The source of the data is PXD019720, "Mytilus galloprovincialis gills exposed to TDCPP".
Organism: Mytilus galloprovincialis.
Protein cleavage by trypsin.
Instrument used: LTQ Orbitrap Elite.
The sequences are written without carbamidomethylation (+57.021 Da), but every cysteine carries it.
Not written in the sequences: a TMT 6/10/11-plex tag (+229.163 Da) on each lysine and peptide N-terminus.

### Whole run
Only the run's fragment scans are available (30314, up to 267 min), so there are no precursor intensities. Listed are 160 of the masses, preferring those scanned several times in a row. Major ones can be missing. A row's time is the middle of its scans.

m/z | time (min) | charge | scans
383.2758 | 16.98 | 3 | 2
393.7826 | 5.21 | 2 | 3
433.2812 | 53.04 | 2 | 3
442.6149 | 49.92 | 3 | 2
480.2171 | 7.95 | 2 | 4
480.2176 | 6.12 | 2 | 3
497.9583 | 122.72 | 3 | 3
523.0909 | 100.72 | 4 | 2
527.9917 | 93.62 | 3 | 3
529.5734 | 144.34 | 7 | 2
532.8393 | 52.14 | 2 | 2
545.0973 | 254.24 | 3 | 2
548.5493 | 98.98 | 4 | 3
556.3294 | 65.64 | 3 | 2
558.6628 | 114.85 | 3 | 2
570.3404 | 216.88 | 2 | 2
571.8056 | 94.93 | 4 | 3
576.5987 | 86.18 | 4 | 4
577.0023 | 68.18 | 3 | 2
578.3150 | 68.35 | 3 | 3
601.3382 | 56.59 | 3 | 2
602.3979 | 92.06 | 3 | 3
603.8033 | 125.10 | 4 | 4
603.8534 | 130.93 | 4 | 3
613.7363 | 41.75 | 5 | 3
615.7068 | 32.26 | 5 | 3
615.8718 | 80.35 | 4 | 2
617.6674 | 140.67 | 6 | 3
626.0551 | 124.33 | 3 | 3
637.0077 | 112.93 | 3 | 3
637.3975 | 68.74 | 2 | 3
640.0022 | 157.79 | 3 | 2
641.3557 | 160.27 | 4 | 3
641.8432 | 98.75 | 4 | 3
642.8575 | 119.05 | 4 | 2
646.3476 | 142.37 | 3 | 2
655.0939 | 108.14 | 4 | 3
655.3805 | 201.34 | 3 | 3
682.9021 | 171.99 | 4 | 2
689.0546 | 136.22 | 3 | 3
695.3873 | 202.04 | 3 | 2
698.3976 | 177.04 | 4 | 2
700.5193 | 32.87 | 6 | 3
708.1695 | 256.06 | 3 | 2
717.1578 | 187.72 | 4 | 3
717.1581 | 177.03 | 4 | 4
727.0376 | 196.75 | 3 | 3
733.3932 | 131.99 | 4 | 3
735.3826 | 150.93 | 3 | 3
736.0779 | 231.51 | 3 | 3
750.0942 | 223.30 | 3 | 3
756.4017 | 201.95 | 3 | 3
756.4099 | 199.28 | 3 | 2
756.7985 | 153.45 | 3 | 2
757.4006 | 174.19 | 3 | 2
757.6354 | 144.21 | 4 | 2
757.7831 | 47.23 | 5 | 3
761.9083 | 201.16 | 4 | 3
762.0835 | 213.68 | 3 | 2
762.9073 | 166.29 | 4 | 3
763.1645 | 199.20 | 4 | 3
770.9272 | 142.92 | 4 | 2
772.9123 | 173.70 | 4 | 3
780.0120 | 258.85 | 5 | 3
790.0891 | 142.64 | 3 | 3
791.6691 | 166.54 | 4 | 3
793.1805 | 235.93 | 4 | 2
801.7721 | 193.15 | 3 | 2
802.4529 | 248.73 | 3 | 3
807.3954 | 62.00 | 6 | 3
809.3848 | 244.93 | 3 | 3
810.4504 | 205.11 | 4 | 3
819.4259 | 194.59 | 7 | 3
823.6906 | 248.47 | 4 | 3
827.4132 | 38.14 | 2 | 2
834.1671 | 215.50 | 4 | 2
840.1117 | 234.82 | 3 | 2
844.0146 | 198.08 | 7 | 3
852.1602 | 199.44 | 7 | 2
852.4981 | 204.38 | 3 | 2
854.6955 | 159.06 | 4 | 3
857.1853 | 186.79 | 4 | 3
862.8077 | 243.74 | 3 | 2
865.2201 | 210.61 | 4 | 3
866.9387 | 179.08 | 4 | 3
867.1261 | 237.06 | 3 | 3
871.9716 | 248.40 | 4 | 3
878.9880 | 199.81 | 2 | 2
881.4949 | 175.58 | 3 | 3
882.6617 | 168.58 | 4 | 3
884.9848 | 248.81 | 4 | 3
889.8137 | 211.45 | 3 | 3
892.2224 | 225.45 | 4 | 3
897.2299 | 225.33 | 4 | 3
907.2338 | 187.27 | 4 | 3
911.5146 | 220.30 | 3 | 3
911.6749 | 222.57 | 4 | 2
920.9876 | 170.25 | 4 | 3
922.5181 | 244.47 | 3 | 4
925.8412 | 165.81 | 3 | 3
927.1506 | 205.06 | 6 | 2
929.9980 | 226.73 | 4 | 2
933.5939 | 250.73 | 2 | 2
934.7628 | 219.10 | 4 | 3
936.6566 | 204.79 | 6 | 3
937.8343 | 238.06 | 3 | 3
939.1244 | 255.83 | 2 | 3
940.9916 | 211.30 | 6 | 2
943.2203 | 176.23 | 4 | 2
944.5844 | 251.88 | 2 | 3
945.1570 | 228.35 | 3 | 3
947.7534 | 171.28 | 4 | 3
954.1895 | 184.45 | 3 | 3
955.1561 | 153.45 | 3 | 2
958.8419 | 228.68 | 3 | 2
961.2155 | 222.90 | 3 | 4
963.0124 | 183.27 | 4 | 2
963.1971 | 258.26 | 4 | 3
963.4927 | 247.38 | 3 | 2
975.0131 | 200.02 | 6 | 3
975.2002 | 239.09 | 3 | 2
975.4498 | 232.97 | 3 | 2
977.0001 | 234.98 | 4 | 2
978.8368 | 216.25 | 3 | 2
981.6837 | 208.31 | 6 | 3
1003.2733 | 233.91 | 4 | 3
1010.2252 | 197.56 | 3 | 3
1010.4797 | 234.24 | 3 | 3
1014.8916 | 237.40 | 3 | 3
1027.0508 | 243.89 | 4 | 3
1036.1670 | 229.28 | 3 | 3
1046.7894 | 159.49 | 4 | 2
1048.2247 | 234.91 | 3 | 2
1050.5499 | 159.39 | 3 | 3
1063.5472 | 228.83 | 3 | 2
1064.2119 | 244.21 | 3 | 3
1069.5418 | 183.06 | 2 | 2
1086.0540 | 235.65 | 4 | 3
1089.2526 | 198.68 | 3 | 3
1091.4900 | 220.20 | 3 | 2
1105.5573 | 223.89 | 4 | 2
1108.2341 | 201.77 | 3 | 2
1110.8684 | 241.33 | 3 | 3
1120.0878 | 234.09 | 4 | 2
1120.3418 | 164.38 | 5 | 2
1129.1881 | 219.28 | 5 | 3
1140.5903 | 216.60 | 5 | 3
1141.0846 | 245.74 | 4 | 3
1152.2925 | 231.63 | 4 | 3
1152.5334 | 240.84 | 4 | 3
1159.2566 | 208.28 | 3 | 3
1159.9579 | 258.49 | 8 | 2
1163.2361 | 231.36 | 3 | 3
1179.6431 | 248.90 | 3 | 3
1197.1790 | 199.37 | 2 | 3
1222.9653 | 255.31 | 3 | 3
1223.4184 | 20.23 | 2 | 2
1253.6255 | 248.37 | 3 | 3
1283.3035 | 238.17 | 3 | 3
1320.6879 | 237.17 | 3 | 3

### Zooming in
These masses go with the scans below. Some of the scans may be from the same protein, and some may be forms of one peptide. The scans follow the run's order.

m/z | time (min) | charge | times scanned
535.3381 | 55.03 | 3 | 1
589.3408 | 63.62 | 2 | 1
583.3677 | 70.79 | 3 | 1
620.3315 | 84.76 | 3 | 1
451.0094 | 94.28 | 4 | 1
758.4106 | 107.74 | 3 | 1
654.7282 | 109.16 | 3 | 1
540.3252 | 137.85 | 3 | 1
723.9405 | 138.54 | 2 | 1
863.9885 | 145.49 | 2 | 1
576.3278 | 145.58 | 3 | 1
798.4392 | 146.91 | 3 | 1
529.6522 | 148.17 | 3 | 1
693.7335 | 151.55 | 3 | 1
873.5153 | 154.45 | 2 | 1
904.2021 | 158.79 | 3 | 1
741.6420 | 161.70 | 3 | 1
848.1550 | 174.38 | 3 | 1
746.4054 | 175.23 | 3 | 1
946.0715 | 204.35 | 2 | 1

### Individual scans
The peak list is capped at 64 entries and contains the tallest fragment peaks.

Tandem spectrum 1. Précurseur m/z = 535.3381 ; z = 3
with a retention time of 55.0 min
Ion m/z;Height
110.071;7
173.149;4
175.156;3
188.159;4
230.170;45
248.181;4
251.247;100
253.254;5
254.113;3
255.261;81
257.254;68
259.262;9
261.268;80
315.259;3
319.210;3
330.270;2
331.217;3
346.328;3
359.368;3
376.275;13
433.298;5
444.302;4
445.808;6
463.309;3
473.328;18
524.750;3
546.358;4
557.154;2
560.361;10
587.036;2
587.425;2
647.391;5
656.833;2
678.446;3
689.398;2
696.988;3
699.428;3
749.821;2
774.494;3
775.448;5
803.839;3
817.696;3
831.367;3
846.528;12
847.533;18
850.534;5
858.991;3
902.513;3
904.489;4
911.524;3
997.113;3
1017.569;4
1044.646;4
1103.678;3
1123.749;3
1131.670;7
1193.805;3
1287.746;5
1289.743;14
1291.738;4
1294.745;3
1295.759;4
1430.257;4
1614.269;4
Sequence: KLEQSSPK [0.90]
From: Microtubule-associated protein (MGAL_10B025364, A0A8B6F2Y5)
Assigned peaks: cleaved tag 230.170, y2 473.328, y1 376.275, y3 560.361, b6 1131.670, y4 647.391, y5 775.448, y6 904.489, y7 1017.569, b5 1044.646, a6 1103.678, b1 587.425

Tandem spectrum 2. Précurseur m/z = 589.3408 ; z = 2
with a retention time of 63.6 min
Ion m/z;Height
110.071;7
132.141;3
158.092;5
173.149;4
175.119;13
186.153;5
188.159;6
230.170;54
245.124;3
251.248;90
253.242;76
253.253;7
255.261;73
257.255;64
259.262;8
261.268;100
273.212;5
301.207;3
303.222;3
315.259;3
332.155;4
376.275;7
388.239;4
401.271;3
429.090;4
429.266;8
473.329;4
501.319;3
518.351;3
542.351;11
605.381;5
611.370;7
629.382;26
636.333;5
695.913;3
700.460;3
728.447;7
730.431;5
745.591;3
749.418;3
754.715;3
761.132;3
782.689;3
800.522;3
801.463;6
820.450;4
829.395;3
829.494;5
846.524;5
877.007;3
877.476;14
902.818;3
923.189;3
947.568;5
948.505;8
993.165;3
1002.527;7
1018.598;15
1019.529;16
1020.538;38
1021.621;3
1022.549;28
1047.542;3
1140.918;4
Sequence: AGALSVTSSR [0.99]
From: mitogen-activated protein kinase (MGAL_10B086353, A0A8B6G360)
Assigned peaks: cleaved tag 230.170, b5 629.382, y9 877.476, y1 175.119, b4 542.351, b3 429.266, b5-H2O 611.370, b6 728.447, y1-NH3 158.092, b7 829.494, a1 273.212, y6 636.333, y3-NH3 332.155, y8 820.450, y2-NH3 245.124, y7 749.418, b1 301.207, a3 401.271, a6 700.460

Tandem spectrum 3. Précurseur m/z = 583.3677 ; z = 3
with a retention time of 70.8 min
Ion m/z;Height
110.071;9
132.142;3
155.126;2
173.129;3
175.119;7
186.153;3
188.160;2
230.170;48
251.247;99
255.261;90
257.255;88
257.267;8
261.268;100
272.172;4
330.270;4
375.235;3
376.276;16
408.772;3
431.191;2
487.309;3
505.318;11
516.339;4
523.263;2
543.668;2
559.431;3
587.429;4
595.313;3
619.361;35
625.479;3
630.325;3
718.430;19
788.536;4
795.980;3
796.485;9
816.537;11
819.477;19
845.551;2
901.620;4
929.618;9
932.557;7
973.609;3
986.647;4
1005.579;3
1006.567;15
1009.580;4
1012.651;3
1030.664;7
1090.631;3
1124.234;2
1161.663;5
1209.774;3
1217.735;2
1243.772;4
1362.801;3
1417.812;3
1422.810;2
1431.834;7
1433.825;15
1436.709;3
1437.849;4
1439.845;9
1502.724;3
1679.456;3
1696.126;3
Sequence: KAGTLTVNEK [0.99]
From: Heparan sulfate proteoglycan 2 (Perlecan) (MGAL_10B066868, A0A8B6E7A6)
Assigned peaks: cleaved tag 230.170, y3 619.361, y4 718.430, y5 819.477, y1 376.276, b4 816.537, y2 505.318, b5 929.618, b6 1030.664, y6 932.557, y9 1161.663, b1 587.429, a4 788.536, b8 1243.772, a5 901.620, b6-H2O 1012.651, y8 1090.631, b4++ 408.772, a1 559.431, y2-H2O 487.309

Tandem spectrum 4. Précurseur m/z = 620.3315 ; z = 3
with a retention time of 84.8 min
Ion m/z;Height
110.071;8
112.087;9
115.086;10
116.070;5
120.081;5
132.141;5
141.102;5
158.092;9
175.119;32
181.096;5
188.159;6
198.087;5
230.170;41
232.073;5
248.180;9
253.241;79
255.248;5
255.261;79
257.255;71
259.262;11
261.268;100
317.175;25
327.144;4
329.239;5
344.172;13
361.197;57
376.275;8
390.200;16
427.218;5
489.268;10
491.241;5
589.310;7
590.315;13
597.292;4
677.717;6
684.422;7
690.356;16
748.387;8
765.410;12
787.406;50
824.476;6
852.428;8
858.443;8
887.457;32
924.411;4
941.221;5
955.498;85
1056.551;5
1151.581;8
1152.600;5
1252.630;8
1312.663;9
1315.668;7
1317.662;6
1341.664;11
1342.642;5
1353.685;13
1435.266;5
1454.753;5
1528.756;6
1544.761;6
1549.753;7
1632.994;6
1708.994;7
Sequence: CVTTGRPAPTVEWR [0.99]
From: a variant or close relative of Heparan sulfate proteoglycan 2 (Perlecan) (MGAL_10B066868, A0A8B6E7A6)
Assigned peaks: y8 955.498, y2 361.197, y6 787.406, cleaved tag 230.170, y1 175.119, b6-NH3 887.457, b1 390.200, y5 690.356, b3 590.315, y2-NH3 344.172, y12-NH3 1353.685, b2 489.268, R-NH3 immonium 112.087, y1-NH3 158.092, y7 858.443, y11-NH3 1252.630, b5 748.387, y4 589.310, int. PTVE 427.218, b9-NH3 1152.600

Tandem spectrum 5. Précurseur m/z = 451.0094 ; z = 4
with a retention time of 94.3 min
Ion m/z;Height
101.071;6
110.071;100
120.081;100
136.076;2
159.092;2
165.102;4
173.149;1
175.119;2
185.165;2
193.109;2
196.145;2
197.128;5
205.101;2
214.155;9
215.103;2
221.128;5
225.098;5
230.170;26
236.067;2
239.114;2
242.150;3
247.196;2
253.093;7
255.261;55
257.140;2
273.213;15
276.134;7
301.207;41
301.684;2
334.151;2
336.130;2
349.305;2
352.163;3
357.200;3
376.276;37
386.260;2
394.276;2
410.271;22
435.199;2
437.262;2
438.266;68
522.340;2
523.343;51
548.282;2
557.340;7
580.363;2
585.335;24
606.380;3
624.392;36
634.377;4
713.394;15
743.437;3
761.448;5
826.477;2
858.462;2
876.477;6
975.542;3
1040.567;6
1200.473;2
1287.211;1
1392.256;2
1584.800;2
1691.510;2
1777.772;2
Sequence: AHFQIVDHTFK [0.99]
From: Choline/ethanolamine kinase (MGAL_10B042037, A0A8B6DRE9)
Assigned peaks: H immonium 110.071, F immonium 120.081, b2 438.266, y2 523.343, b1 301.207, y1 376.276, y3 624.392, cleaved tag 230.170, b3 585.335, a2 410.271, a1 273.213, b4 713.394, int. QI-CO 214.155, int. DH 253.093, a3 557.340, int. FQ 276.134, Q immonium 101.071, b7 1040.567, y5 876.477, int. DH-CO 225.098, y4 761.448, y4-H2O 743.437, y6 975.542, b4++ 357.200, int. QI 242.150, int. VDH 352.163, y3-H2O 606.380, int. HT 239.114, b5 826.477, y5-H2O 858.462, int. VD 215.103

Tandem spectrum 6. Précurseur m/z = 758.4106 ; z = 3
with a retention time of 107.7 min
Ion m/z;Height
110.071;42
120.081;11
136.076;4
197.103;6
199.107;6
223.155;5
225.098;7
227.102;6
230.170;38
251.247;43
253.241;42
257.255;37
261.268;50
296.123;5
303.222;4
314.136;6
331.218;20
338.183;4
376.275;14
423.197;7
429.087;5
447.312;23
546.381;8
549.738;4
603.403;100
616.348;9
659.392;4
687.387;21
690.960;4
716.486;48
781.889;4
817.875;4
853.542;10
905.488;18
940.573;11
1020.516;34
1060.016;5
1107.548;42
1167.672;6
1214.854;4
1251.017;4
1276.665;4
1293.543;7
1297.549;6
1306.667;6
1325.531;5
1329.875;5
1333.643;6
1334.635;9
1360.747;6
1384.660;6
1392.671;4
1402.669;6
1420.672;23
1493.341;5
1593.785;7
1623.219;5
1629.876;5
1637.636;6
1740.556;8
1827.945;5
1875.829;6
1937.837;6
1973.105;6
Sequence: TPTSAAFDSPESHIGVAK [0.99]
From: Cystathionine beta-synthase (MGAL_10B066050, A0A8B6FZ20)
Assigned peaks: y4 603.403, y5 716.486, H immonium 110.071, b9 1107.548, cleaved tag 230.170, b8 1020.516, y2 447.312, b12 1420.672, b5 687.387, b1 331.218, b7 905.488, y1 376.275, y7 940.573, F immonium 120.081, y6 853.542, b4 616.348, b11 isotope 1334.635, y3 546.381, int. SH 225.098, int. PE 227.102, int. SPE 314.136, b11 1333.643, int. PT 199.107, b12-H2O 1402.669, int. SH-CO 197.103, y16-H2O 1827.945, int. SPE-H2O 296.123, a5 659.392, a12 1392.671, int. SHI 338.183, a1 303.222

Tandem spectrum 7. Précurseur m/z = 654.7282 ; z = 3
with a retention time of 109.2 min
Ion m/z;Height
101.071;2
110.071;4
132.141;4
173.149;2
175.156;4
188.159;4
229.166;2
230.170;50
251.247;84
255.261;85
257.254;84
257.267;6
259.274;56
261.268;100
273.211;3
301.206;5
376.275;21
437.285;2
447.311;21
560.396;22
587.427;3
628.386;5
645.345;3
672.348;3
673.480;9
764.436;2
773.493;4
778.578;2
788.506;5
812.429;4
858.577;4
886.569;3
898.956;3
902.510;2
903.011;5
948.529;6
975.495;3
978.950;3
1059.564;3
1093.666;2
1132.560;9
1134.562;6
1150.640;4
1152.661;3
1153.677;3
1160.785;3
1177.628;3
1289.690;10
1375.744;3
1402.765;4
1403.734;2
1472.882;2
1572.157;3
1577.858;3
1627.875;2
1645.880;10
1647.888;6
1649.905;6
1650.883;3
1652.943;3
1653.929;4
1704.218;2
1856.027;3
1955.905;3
Sequence: KEGLQCDILAK [0.99]
From: Cystathionine beta-synthase (MGAL_10B066050, A0A8B6FZ20)
Assigned peaks: cleaved tag 230.170, y3 560.396, y1 376.275, y2 447.311, b7 1289.690, y4 673.480, y6 948.529, y5 788.506, a4 858.577, b3 773.493, b8 1402.765, b1 587.427, b4 886.569, b7++ 645.345, y7-NH3 1059.564, y10 1375.744, Q immonium 101.071

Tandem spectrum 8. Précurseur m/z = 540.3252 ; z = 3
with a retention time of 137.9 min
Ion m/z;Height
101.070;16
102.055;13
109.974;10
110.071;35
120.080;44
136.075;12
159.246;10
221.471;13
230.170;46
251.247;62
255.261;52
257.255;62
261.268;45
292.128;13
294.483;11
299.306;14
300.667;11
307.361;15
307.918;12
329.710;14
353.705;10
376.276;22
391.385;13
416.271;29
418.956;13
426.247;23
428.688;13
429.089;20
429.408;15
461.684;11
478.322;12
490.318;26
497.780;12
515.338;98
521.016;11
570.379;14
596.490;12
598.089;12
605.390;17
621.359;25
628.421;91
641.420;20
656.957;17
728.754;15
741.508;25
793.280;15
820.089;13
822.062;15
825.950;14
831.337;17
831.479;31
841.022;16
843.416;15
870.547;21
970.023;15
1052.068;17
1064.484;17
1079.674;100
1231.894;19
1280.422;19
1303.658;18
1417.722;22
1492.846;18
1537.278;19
Sequence: SVVLLEQMNK [0.99]
From: Chitin synthase (MGAL_10B070611, A0A8B6FB78)
Assigned peaks: b3 515.338, b4 628.421, cleaved tag 230.170, b2 416.271, y2 490.318, b5 741.508, y3 621.359, y1 376.276, b6 870.547, Q immonium 101.070, E immonium 102.055

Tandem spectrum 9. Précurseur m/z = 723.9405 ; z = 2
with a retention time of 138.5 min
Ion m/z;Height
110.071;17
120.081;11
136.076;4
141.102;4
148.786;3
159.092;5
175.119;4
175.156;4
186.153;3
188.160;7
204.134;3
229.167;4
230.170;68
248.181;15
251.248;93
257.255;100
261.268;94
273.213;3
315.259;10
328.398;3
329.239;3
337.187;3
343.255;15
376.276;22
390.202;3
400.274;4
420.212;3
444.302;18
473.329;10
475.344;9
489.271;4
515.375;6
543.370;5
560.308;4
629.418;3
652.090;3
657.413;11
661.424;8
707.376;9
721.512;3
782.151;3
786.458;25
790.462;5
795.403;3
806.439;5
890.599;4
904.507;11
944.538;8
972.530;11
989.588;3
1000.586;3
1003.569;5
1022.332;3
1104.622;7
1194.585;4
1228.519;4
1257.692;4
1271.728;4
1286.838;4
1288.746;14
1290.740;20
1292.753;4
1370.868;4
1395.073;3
Sequence: LTVNEWVK [0.99]
From: Heparan sulfate proteoglycan 2 (Perlecan) (MGAL_10B066868, A0A8B6E7A6)
Assigned peaks: cleaved tag 230.170, b5 786.458, y1 376.276, b2 444.302, b1 343.255, b6 972.530, y5 904.507, b4 657.413, a1 315.259, y2 475.344, a6 944.538, y3 661.424, y7 1104.622, a3 515.375, W immonium 159.092, b3 543.370, y4 790.462, y6 1003.569, a4 629.418

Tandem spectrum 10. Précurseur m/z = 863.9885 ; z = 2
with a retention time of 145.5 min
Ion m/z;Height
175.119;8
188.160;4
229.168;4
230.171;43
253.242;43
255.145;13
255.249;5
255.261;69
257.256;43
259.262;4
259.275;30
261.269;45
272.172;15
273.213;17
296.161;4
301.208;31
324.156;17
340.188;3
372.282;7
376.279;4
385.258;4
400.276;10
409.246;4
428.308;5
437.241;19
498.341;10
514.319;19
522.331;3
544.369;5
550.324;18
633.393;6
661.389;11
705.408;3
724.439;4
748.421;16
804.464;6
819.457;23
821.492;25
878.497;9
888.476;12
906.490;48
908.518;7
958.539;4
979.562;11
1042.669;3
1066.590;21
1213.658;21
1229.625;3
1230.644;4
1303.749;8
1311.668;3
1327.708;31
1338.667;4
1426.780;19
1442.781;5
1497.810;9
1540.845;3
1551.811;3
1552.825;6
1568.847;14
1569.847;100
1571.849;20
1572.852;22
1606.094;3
Sequence: AVNFSASPPEIIPR [0.99]
From: Uncharacterized protein (MGAL_10B072946, A0A8B6GGX9)
Assigned peaks: b7 906.490, cleaved tag 230.171, y12 1327.708, b1 301.208, y7 821.492, b6 819.457, y10 1066.590, y11 1213.658, y13 1426.780, int. PPEI 437.241, b3 514.319, int. PPEII 550.324, int. PPE 324.156, a1 273.213, b5 748.421, y2 272.172, y2-NH3 255.145, b7-H2O 888.476, b4 661.389, y9 979.562, y4 498.341, b2 400.276, a7 878.497, y1 175.119, y8 908.518, a2 372.282, y7-NH3 804.464, a4 633.393, y3 385.258, y6 724.439, int. PEI 340.188

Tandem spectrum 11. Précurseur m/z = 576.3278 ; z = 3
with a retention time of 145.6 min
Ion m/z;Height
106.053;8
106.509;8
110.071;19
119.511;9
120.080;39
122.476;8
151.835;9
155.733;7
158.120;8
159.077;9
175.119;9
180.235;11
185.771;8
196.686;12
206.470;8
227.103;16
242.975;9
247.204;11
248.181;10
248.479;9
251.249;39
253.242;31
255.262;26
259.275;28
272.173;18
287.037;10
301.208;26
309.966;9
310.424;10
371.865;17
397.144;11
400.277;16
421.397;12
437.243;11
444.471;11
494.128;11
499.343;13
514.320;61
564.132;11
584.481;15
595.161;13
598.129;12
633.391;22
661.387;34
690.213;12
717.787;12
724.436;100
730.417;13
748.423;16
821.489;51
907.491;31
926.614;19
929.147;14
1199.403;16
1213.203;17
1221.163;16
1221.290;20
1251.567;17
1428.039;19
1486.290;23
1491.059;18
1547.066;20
Same neutral mass as scan 10, at another charge and at about the same time. Shared peaks include that scan's b2, b3, b4, b5, y1, y2, y6 and y7.
Sequence: AVNFSASPPEIIPR [0.99]
From: Uncharacterized protein (MGAL_10B072946, A0A8B6GGX9)
Assigned peaks: y6 724.436, b3 514.320, y7 821.489, F immonium 120.080, b4 661.387, b1 301.208, a4 633.391, y2 272.173, b2 400.277, b5 748.423, b5-H2O 730.417, int. PPEI 437.243, y1 175.119

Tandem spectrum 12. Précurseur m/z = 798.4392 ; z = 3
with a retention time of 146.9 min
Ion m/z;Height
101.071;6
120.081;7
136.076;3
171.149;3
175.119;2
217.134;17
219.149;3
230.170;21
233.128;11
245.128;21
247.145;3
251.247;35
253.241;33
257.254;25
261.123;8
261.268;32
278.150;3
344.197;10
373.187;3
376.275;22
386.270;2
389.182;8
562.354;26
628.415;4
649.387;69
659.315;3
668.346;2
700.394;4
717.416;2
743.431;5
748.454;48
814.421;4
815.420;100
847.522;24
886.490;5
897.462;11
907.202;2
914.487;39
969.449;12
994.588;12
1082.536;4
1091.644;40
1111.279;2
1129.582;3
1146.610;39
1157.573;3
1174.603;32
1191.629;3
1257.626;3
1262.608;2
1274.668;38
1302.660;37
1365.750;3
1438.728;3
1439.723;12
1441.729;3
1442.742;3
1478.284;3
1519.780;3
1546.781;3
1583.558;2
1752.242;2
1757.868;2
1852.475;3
Sequence: RGQEDVPYQPFVVSWK [0.99]
From: Secreted protein (MGAL_10B009658, A0A8B6EPU2)
Assigned peaks: b5 815.420, y3 649.387, y4 748.454, y7 1091.644, a8 1146.610, b6 914.487, a9 1274.668, b9 1302.660, b8 1174.603, y2 562.354, y5 847.522, y1 376.275, int. PF 245.128, cleaved tag 230.170, int. PF-CO 217.134, y6 994.588, int. PY-CO 233.128, b6-NH3 897.462, int. PFV 344.197, int. PY 261.123, int. PYQ 389.182, F immonium 120.081, Q immonium 101.071, a6 886.490, b12-H2O++ 814.421, b4 700.394, b8-NH3 1157.573, Y immonium 136.076, y9-NH3 1365.750, int. QPF 373.187, int. FV-CO 219.149, int. FV 247.145, b11 1546.781, b1 386.270

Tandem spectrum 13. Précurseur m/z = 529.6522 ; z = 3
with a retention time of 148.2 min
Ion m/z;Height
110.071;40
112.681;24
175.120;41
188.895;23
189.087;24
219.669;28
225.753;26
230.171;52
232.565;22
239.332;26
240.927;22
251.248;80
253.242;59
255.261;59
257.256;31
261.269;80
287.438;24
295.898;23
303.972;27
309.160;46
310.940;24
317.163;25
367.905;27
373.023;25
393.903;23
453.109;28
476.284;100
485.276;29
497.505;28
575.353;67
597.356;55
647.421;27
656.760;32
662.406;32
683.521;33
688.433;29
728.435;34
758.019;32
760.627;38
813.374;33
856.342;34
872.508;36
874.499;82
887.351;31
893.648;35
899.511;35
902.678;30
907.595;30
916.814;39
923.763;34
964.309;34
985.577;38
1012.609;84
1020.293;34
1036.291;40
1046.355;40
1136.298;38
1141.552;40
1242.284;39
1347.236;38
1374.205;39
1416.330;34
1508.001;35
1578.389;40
Sequence: RDIVGELVTSLR [0.90]
From: alpha-L-fucosidase (MGAL_10B023659, A0A8B6H9T5)
Assigned peaks: y4 476.284, b7 1012.609, y8 874.499, y5 575.353, b3-NH3 597.356, cleaved tag 230.171, y1 175.120, b6 899.511, y6 688.433

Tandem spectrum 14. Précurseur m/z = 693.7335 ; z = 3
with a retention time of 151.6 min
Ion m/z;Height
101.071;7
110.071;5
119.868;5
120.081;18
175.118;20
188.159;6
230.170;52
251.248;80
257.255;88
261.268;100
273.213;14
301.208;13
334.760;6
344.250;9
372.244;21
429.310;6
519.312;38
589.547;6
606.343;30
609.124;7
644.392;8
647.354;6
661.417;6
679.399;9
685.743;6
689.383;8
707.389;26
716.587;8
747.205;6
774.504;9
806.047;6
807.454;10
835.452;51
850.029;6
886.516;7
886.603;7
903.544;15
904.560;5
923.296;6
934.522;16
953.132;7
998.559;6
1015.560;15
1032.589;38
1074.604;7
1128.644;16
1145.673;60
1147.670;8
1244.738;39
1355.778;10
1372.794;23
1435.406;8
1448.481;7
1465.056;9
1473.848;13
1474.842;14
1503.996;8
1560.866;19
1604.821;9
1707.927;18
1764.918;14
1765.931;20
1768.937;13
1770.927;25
Sequence: AAFSTQVLEELKER [0.99]
From: Uncharacterized protein (MGAL_10B072946, A0A8B6GGX9)
Assigned peaks: y7 1145.673, cleaved tag 230.170, b6 835.452, y8 1244.738, y6 1032.589, b3 519.312, b4 606.343, b5 707.389, y9 1372.794, b2 372.244, y1 175.118, y11 1560.866, y12 1707.927, F immonium 120.081, b7 934.522, y7-NH3 1128.644, y6-NH3 1015.560, y5 903.544, a1 273.213, y10 isotope 1474.842, b1 301.208, y10 1473.848, a6 807.454, y9-NH3 1355.778, a5 679.399, a2 344.250, y4 774.504, b5-H2O 689.383, y3-NH3 644.392, y5-NH3 886.516, Q immonium 101.071, y3 661.417

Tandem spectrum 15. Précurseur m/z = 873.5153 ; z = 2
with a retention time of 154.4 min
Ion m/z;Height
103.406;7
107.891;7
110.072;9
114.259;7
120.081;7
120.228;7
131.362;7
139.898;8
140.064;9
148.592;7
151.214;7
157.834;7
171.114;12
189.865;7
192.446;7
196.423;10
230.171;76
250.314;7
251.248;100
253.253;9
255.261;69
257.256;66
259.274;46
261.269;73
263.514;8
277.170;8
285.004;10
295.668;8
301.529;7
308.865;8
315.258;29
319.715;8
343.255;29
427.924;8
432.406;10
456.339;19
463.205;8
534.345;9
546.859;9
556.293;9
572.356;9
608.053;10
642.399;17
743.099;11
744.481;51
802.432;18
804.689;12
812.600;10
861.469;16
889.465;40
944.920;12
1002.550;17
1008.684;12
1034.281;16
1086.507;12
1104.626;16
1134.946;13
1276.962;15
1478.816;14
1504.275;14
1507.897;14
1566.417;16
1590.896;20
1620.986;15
Sequence: ILADCSLPLTGK [0.99]
From: Succinyl-CoA:3-ketoacid-coenzyme A transferase (MGAL_10B079611, A0A8B6FUS2)
Assigned peaks: cleaved tag 230.171, y5 744.481, b6 889.465, b1 343.255, a1 315.258, b2 456.339, b5 802.432, b4 642.399, b7 1002.550, a6 861.469, y8 1104.626, y3 534.345

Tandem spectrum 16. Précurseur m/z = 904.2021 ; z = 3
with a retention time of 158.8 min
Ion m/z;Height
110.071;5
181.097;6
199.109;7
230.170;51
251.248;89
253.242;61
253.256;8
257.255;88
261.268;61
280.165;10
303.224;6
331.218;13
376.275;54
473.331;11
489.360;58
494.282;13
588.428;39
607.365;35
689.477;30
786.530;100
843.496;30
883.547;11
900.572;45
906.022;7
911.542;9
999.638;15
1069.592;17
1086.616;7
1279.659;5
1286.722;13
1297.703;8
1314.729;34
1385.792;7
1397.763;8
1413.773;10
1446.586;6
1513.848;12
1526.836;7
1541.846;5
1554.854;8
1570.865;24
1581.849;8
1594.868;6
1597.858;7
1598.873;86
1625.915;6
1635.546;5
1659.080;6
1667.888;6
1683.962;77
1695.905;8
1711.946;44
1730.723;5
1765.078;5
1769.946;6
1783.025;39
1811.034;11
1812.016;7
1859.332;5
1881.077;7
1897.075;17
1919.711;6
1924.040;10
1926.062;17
Sequence: TYIPRPEVEVQGIVNPTVLK [0.99]
From: Major vault protein (MGAL_10B012467, A0A8B6H617)
Assigned peaks: y5 786.530, b12 1598.873, a13 1683.962, y2 489.360, y1 376.275, cleaved tag 230.170, y6 900.572, b13 1711.946, y3 588.428, a14 1783.025, b3 607.365, b9 1314.729, y4 689.477, b5-NH3 843.496, b7-NH3 1069.592, y7 999.638, b2 494.282, b1 331.218, y6-NH3 883.547, b14 1811.034, b9-NH3 1297.703, b12-NH3 1581.849, int. PT 199.109, b7 1086.616, b14++ 906.022, a1 303.224, int. PT-H2O 181.097, b11 1541.846

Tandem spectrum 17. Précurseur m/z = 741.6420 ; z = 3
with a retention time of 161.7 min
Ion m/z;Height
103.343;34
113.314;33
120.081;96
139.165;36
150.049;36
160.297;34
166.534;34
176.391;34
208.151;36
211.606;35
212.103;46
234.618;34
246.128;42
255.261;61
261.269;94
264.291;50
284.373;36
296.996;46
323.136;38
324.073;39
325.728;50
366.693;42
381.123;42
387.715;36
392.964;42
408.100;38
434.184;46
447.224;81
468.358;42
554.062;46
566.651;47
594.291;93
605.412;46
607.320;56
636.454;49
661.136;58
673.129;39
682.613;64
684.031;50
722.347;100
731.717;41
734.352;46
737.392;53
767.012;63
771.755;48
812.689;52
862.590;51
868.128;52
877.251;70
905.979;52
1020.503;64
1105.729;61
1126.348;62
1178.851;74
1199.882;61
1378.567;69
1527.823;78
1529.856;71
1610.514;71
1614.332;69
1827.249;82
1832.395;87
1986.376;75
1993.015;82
Sequence: GCFQTNCGPNFCCCIV [0.60]
From: Secreted protein (MGAL_10B009658, A0A8B6EPU2), if the peptide is right
Assigned peaks: b4 722.347, F immonium 120.081, b3 594.291, b2 447.224

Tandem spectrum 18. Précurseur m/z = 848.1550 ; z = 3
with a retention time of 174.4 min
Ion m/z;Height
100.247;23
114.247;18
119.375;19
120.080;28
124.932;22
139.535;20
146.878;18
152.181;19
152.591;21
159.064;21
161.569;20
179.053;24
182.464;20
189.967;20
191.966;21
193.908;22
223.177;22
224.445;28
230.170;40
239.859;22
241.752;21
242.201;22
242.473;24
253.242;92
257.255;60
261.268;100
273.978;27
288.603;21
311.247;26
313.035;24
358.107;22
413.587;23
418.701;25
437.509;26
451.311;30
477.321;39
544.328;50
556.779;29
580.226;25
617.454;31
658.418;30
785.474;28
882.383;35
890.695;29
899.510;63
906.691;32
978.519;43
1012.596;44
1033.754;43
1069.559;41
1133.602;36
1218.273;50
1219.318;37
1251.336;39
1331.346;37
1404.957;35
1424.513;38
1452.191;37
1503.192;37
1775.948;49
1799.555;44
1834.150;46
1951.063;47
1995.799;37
Sequence: ISNIQNLPLTAGISEDAVTK [0.80]
From: Choline/ethanolamine kinase (MGAL_10B042037, A0A8B6DRE9), if the peptide is right
Assigned peaks: b6 899.510, b3 544.328, b7 1012.596, y7 978.519, cleaved tag 230.170, y2 477.321, b5 785.474

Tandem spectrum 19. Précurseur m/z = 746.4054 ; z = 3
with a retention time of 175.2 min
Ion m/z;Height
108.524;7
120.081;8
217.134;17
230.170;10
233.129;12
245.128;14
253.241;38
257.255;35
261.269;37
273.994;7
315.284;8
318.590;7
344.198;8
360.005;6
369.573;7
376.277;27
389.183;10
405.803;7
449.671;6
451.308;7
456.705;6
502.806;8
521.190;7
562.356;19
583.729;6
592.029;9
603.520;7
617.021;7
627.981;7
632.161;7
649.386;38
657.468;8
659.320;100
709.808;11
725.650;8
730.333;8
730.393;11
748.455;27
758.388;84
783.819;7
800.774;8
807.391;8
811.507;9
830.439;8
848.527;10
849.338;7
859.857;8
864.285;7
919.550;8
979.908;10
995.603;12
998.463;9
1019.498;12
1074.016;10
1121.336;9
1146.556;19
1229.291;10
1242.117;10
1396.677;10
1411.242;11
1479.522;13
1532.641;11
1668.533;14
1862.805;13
Relative to scan 12, the neutral mass is about 156.10 Da lighter. The peaks in common include that scan's y1, y2, y3 and y4. Moved by the same mass: that scan's b5 to 659.320 (b4 here), b6 to 758.388 (b5 here), b9 to 1146.556 (b8 here).
Sequence: GQEDVPYQPFVVSWK [0.99]
From: Secreted protein (MGAL_10B009658, A0A8B6EPU2)
Assigned peaks: b4 659.320, b5 758.388, y3 649.386, y1 376.277, y4 748.455, y2 562.356, b8 1146.556, a5 730.393, cleaved tag 230.170, int. PYQ 389.183, F immonium 120.081, int. PFV 344.198

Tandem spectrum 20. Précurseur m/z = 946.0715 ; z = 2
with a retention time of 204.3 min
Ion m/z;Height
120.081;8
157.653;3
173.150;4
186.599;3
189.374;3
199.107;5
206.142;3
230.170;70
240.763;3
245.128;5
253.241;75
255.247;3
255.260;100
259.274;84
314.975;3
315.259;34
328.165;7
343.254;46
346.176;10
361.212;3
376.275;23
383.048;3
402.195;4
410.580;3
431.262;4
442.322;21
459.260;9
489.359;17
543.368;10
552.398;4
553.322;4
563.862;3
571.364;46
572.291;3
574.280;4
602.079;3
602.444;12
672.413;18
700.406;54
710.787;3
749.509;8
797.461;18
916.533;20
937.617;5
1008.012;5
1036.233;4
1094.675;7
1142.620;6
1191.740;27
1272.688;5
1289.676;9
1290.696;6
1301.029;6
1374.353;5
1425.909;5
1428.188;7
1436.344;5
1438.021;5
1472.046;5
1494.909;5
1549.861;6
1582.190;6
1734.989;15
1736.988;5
Sequence: IVEEPFPTFLIK [0.99]
From: Choline/ethanolamine kinase (MGAL_10B042037, A0A8B6DRE9)
Assigned peaks: cleaved tag 230.170, b4 700.406, b1 343.254, b3 571.364, a1 315.259, y8 1191.740, y1 376.275, b2 442.322, a4 672.413, b5 797.461, y2 489.359, y3 602.444, int. FPT 346.176, a3 543.368, int. PTFL 459.260, y4 749.509, F immonium 120.081, int. FPT-H2O 328.165, y7 1094.675, b8 1142.620

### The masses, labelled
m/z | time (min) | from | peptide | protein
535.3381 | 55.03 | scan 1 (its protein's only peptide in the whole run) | KLEQSSPK | Microtubule-associated protein (A0A8B6F2Y5) (rests on one peptide)
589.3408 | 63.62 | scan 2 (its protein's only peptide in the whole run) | AGALSVTSSR | mitogen-activated protein kinase (A0A8B6G360) (rests on one peptide)
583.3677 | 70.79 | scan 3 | KAGTLTVNEK | Heparan sulfate proteoglycan 2 (Perlecan) (A0A8B6E7A6)
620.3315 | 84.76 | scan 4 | CVTTGRPAPTVEWR | a variant or close relative of Heparan sulfate proteoglycan 2 (Perlecan) (A0A8B6E7A6)
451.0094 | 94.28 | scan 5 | AHFQIVDHTFK | Choline/ethanolamine kinase (A0A8B6DRE9)
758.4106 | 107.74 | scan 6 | TPTSAAFDSPESHIGVAK | Cystathionine beta-synthase (A0A8B6FZ20)
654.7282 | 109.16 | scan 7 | KEGLQCDILAK | Cystathionine beta-synthase (A0A8B6FZ20)
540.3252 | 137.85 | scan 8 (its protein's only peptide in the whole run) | SVVLLEQMNK | Chitin synthase (A0A8B6FB78) (rests on one peptide)
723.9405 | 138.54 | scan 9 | LTVNEWVK | Heparan sulfate proteoglycan 2 (Perlecan) (A0A8B6E7A6)
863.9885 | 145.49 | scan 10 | AVNFSASPPEIIPR | Uncharacterized protein (A0A8B6GGX9)
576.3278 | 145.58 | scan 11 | AVNFSASPPEIIPR | Uncharacterized protein (A0A8B6GGX9)
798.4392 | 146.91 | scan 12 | RGQEDVPYQPFVVSWK | Secreted protein (A0A8B6EPU2)
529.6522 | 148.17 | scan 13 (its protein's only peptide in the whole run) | RDIVGELVTSLR | alpha-L-fucosidase (A0A8B6H9T5) (rests on one peptide)
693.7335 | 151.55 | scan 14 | AAFSTQVLEELKER | Uncharacterized protein (A0A8B6GGX9)
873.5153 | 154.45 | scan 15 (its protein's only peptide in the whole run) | ILADCSLPLTGK | Succinyl-CoA:3-ketoacid-coenzyme A transferase (A0A8B6FUS2) (rests on one peptide)
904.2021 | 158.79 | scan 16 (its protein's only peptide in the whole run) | TYIPRPEVEVQGIVNPTVLK | Major vault protein (A0A8B6H617) (rests on one peptide)
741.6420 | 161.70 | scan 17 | GCFQTNCGPNFCCCIV (uncertain) | Secreted protein (A0A8B6EPU2), if the peptide is right
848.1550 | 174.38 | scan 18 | ISNIQNLPLTAGISEDAVTK (uncertain) | Choline/ethanolamine kinase (A0A8B6DRE9), if the peptide is right
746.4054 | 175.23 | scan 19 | GQEDVPYQPFVVSWK | Secreted protein (A0A8B6EPU2)
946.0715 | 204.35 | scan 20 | IVEEPFPTFLIK | Choline/ethanolamine kinase (A0A8B6DRE9)

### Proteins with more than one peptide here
- Scans 3, 4 and 9: 3 peptides of Heparan sulfate proteoglycan 2 (Perlecan) (MGAL_10B066868, A0A8B6E7A6) or of its close relatives.
- Scans 5 and 20: 2 peptides of Choline/ethanolamine kinase (MGAL_10B042037, A0A8B6DRE9). These scans cover residues 30-40 and 76-87 of its 200 residues. Scan 18 may belong here too.
- Scans 6 and 7: 2 peptides of Cystathionine beta-synthase (MGAL_10B066050, A0A8B6FZ20). These scans cover residues 75-85 and 168-185 of its 529 residues.
- Scans 10, 11 and 14: 2 peptides of Uncharacterized protein (MGAL_10B072946, A0A8B6GGX9). These scans cover residues 656-669 and 690-703 of its 740 residues.
- Scans 12 and 19: 2 peptides of Secreted protein (MGAL_10B009658, A0A8B6EPU2). These scans cover residues 93-108 of its 128 residues. Scan 17 may belong here too.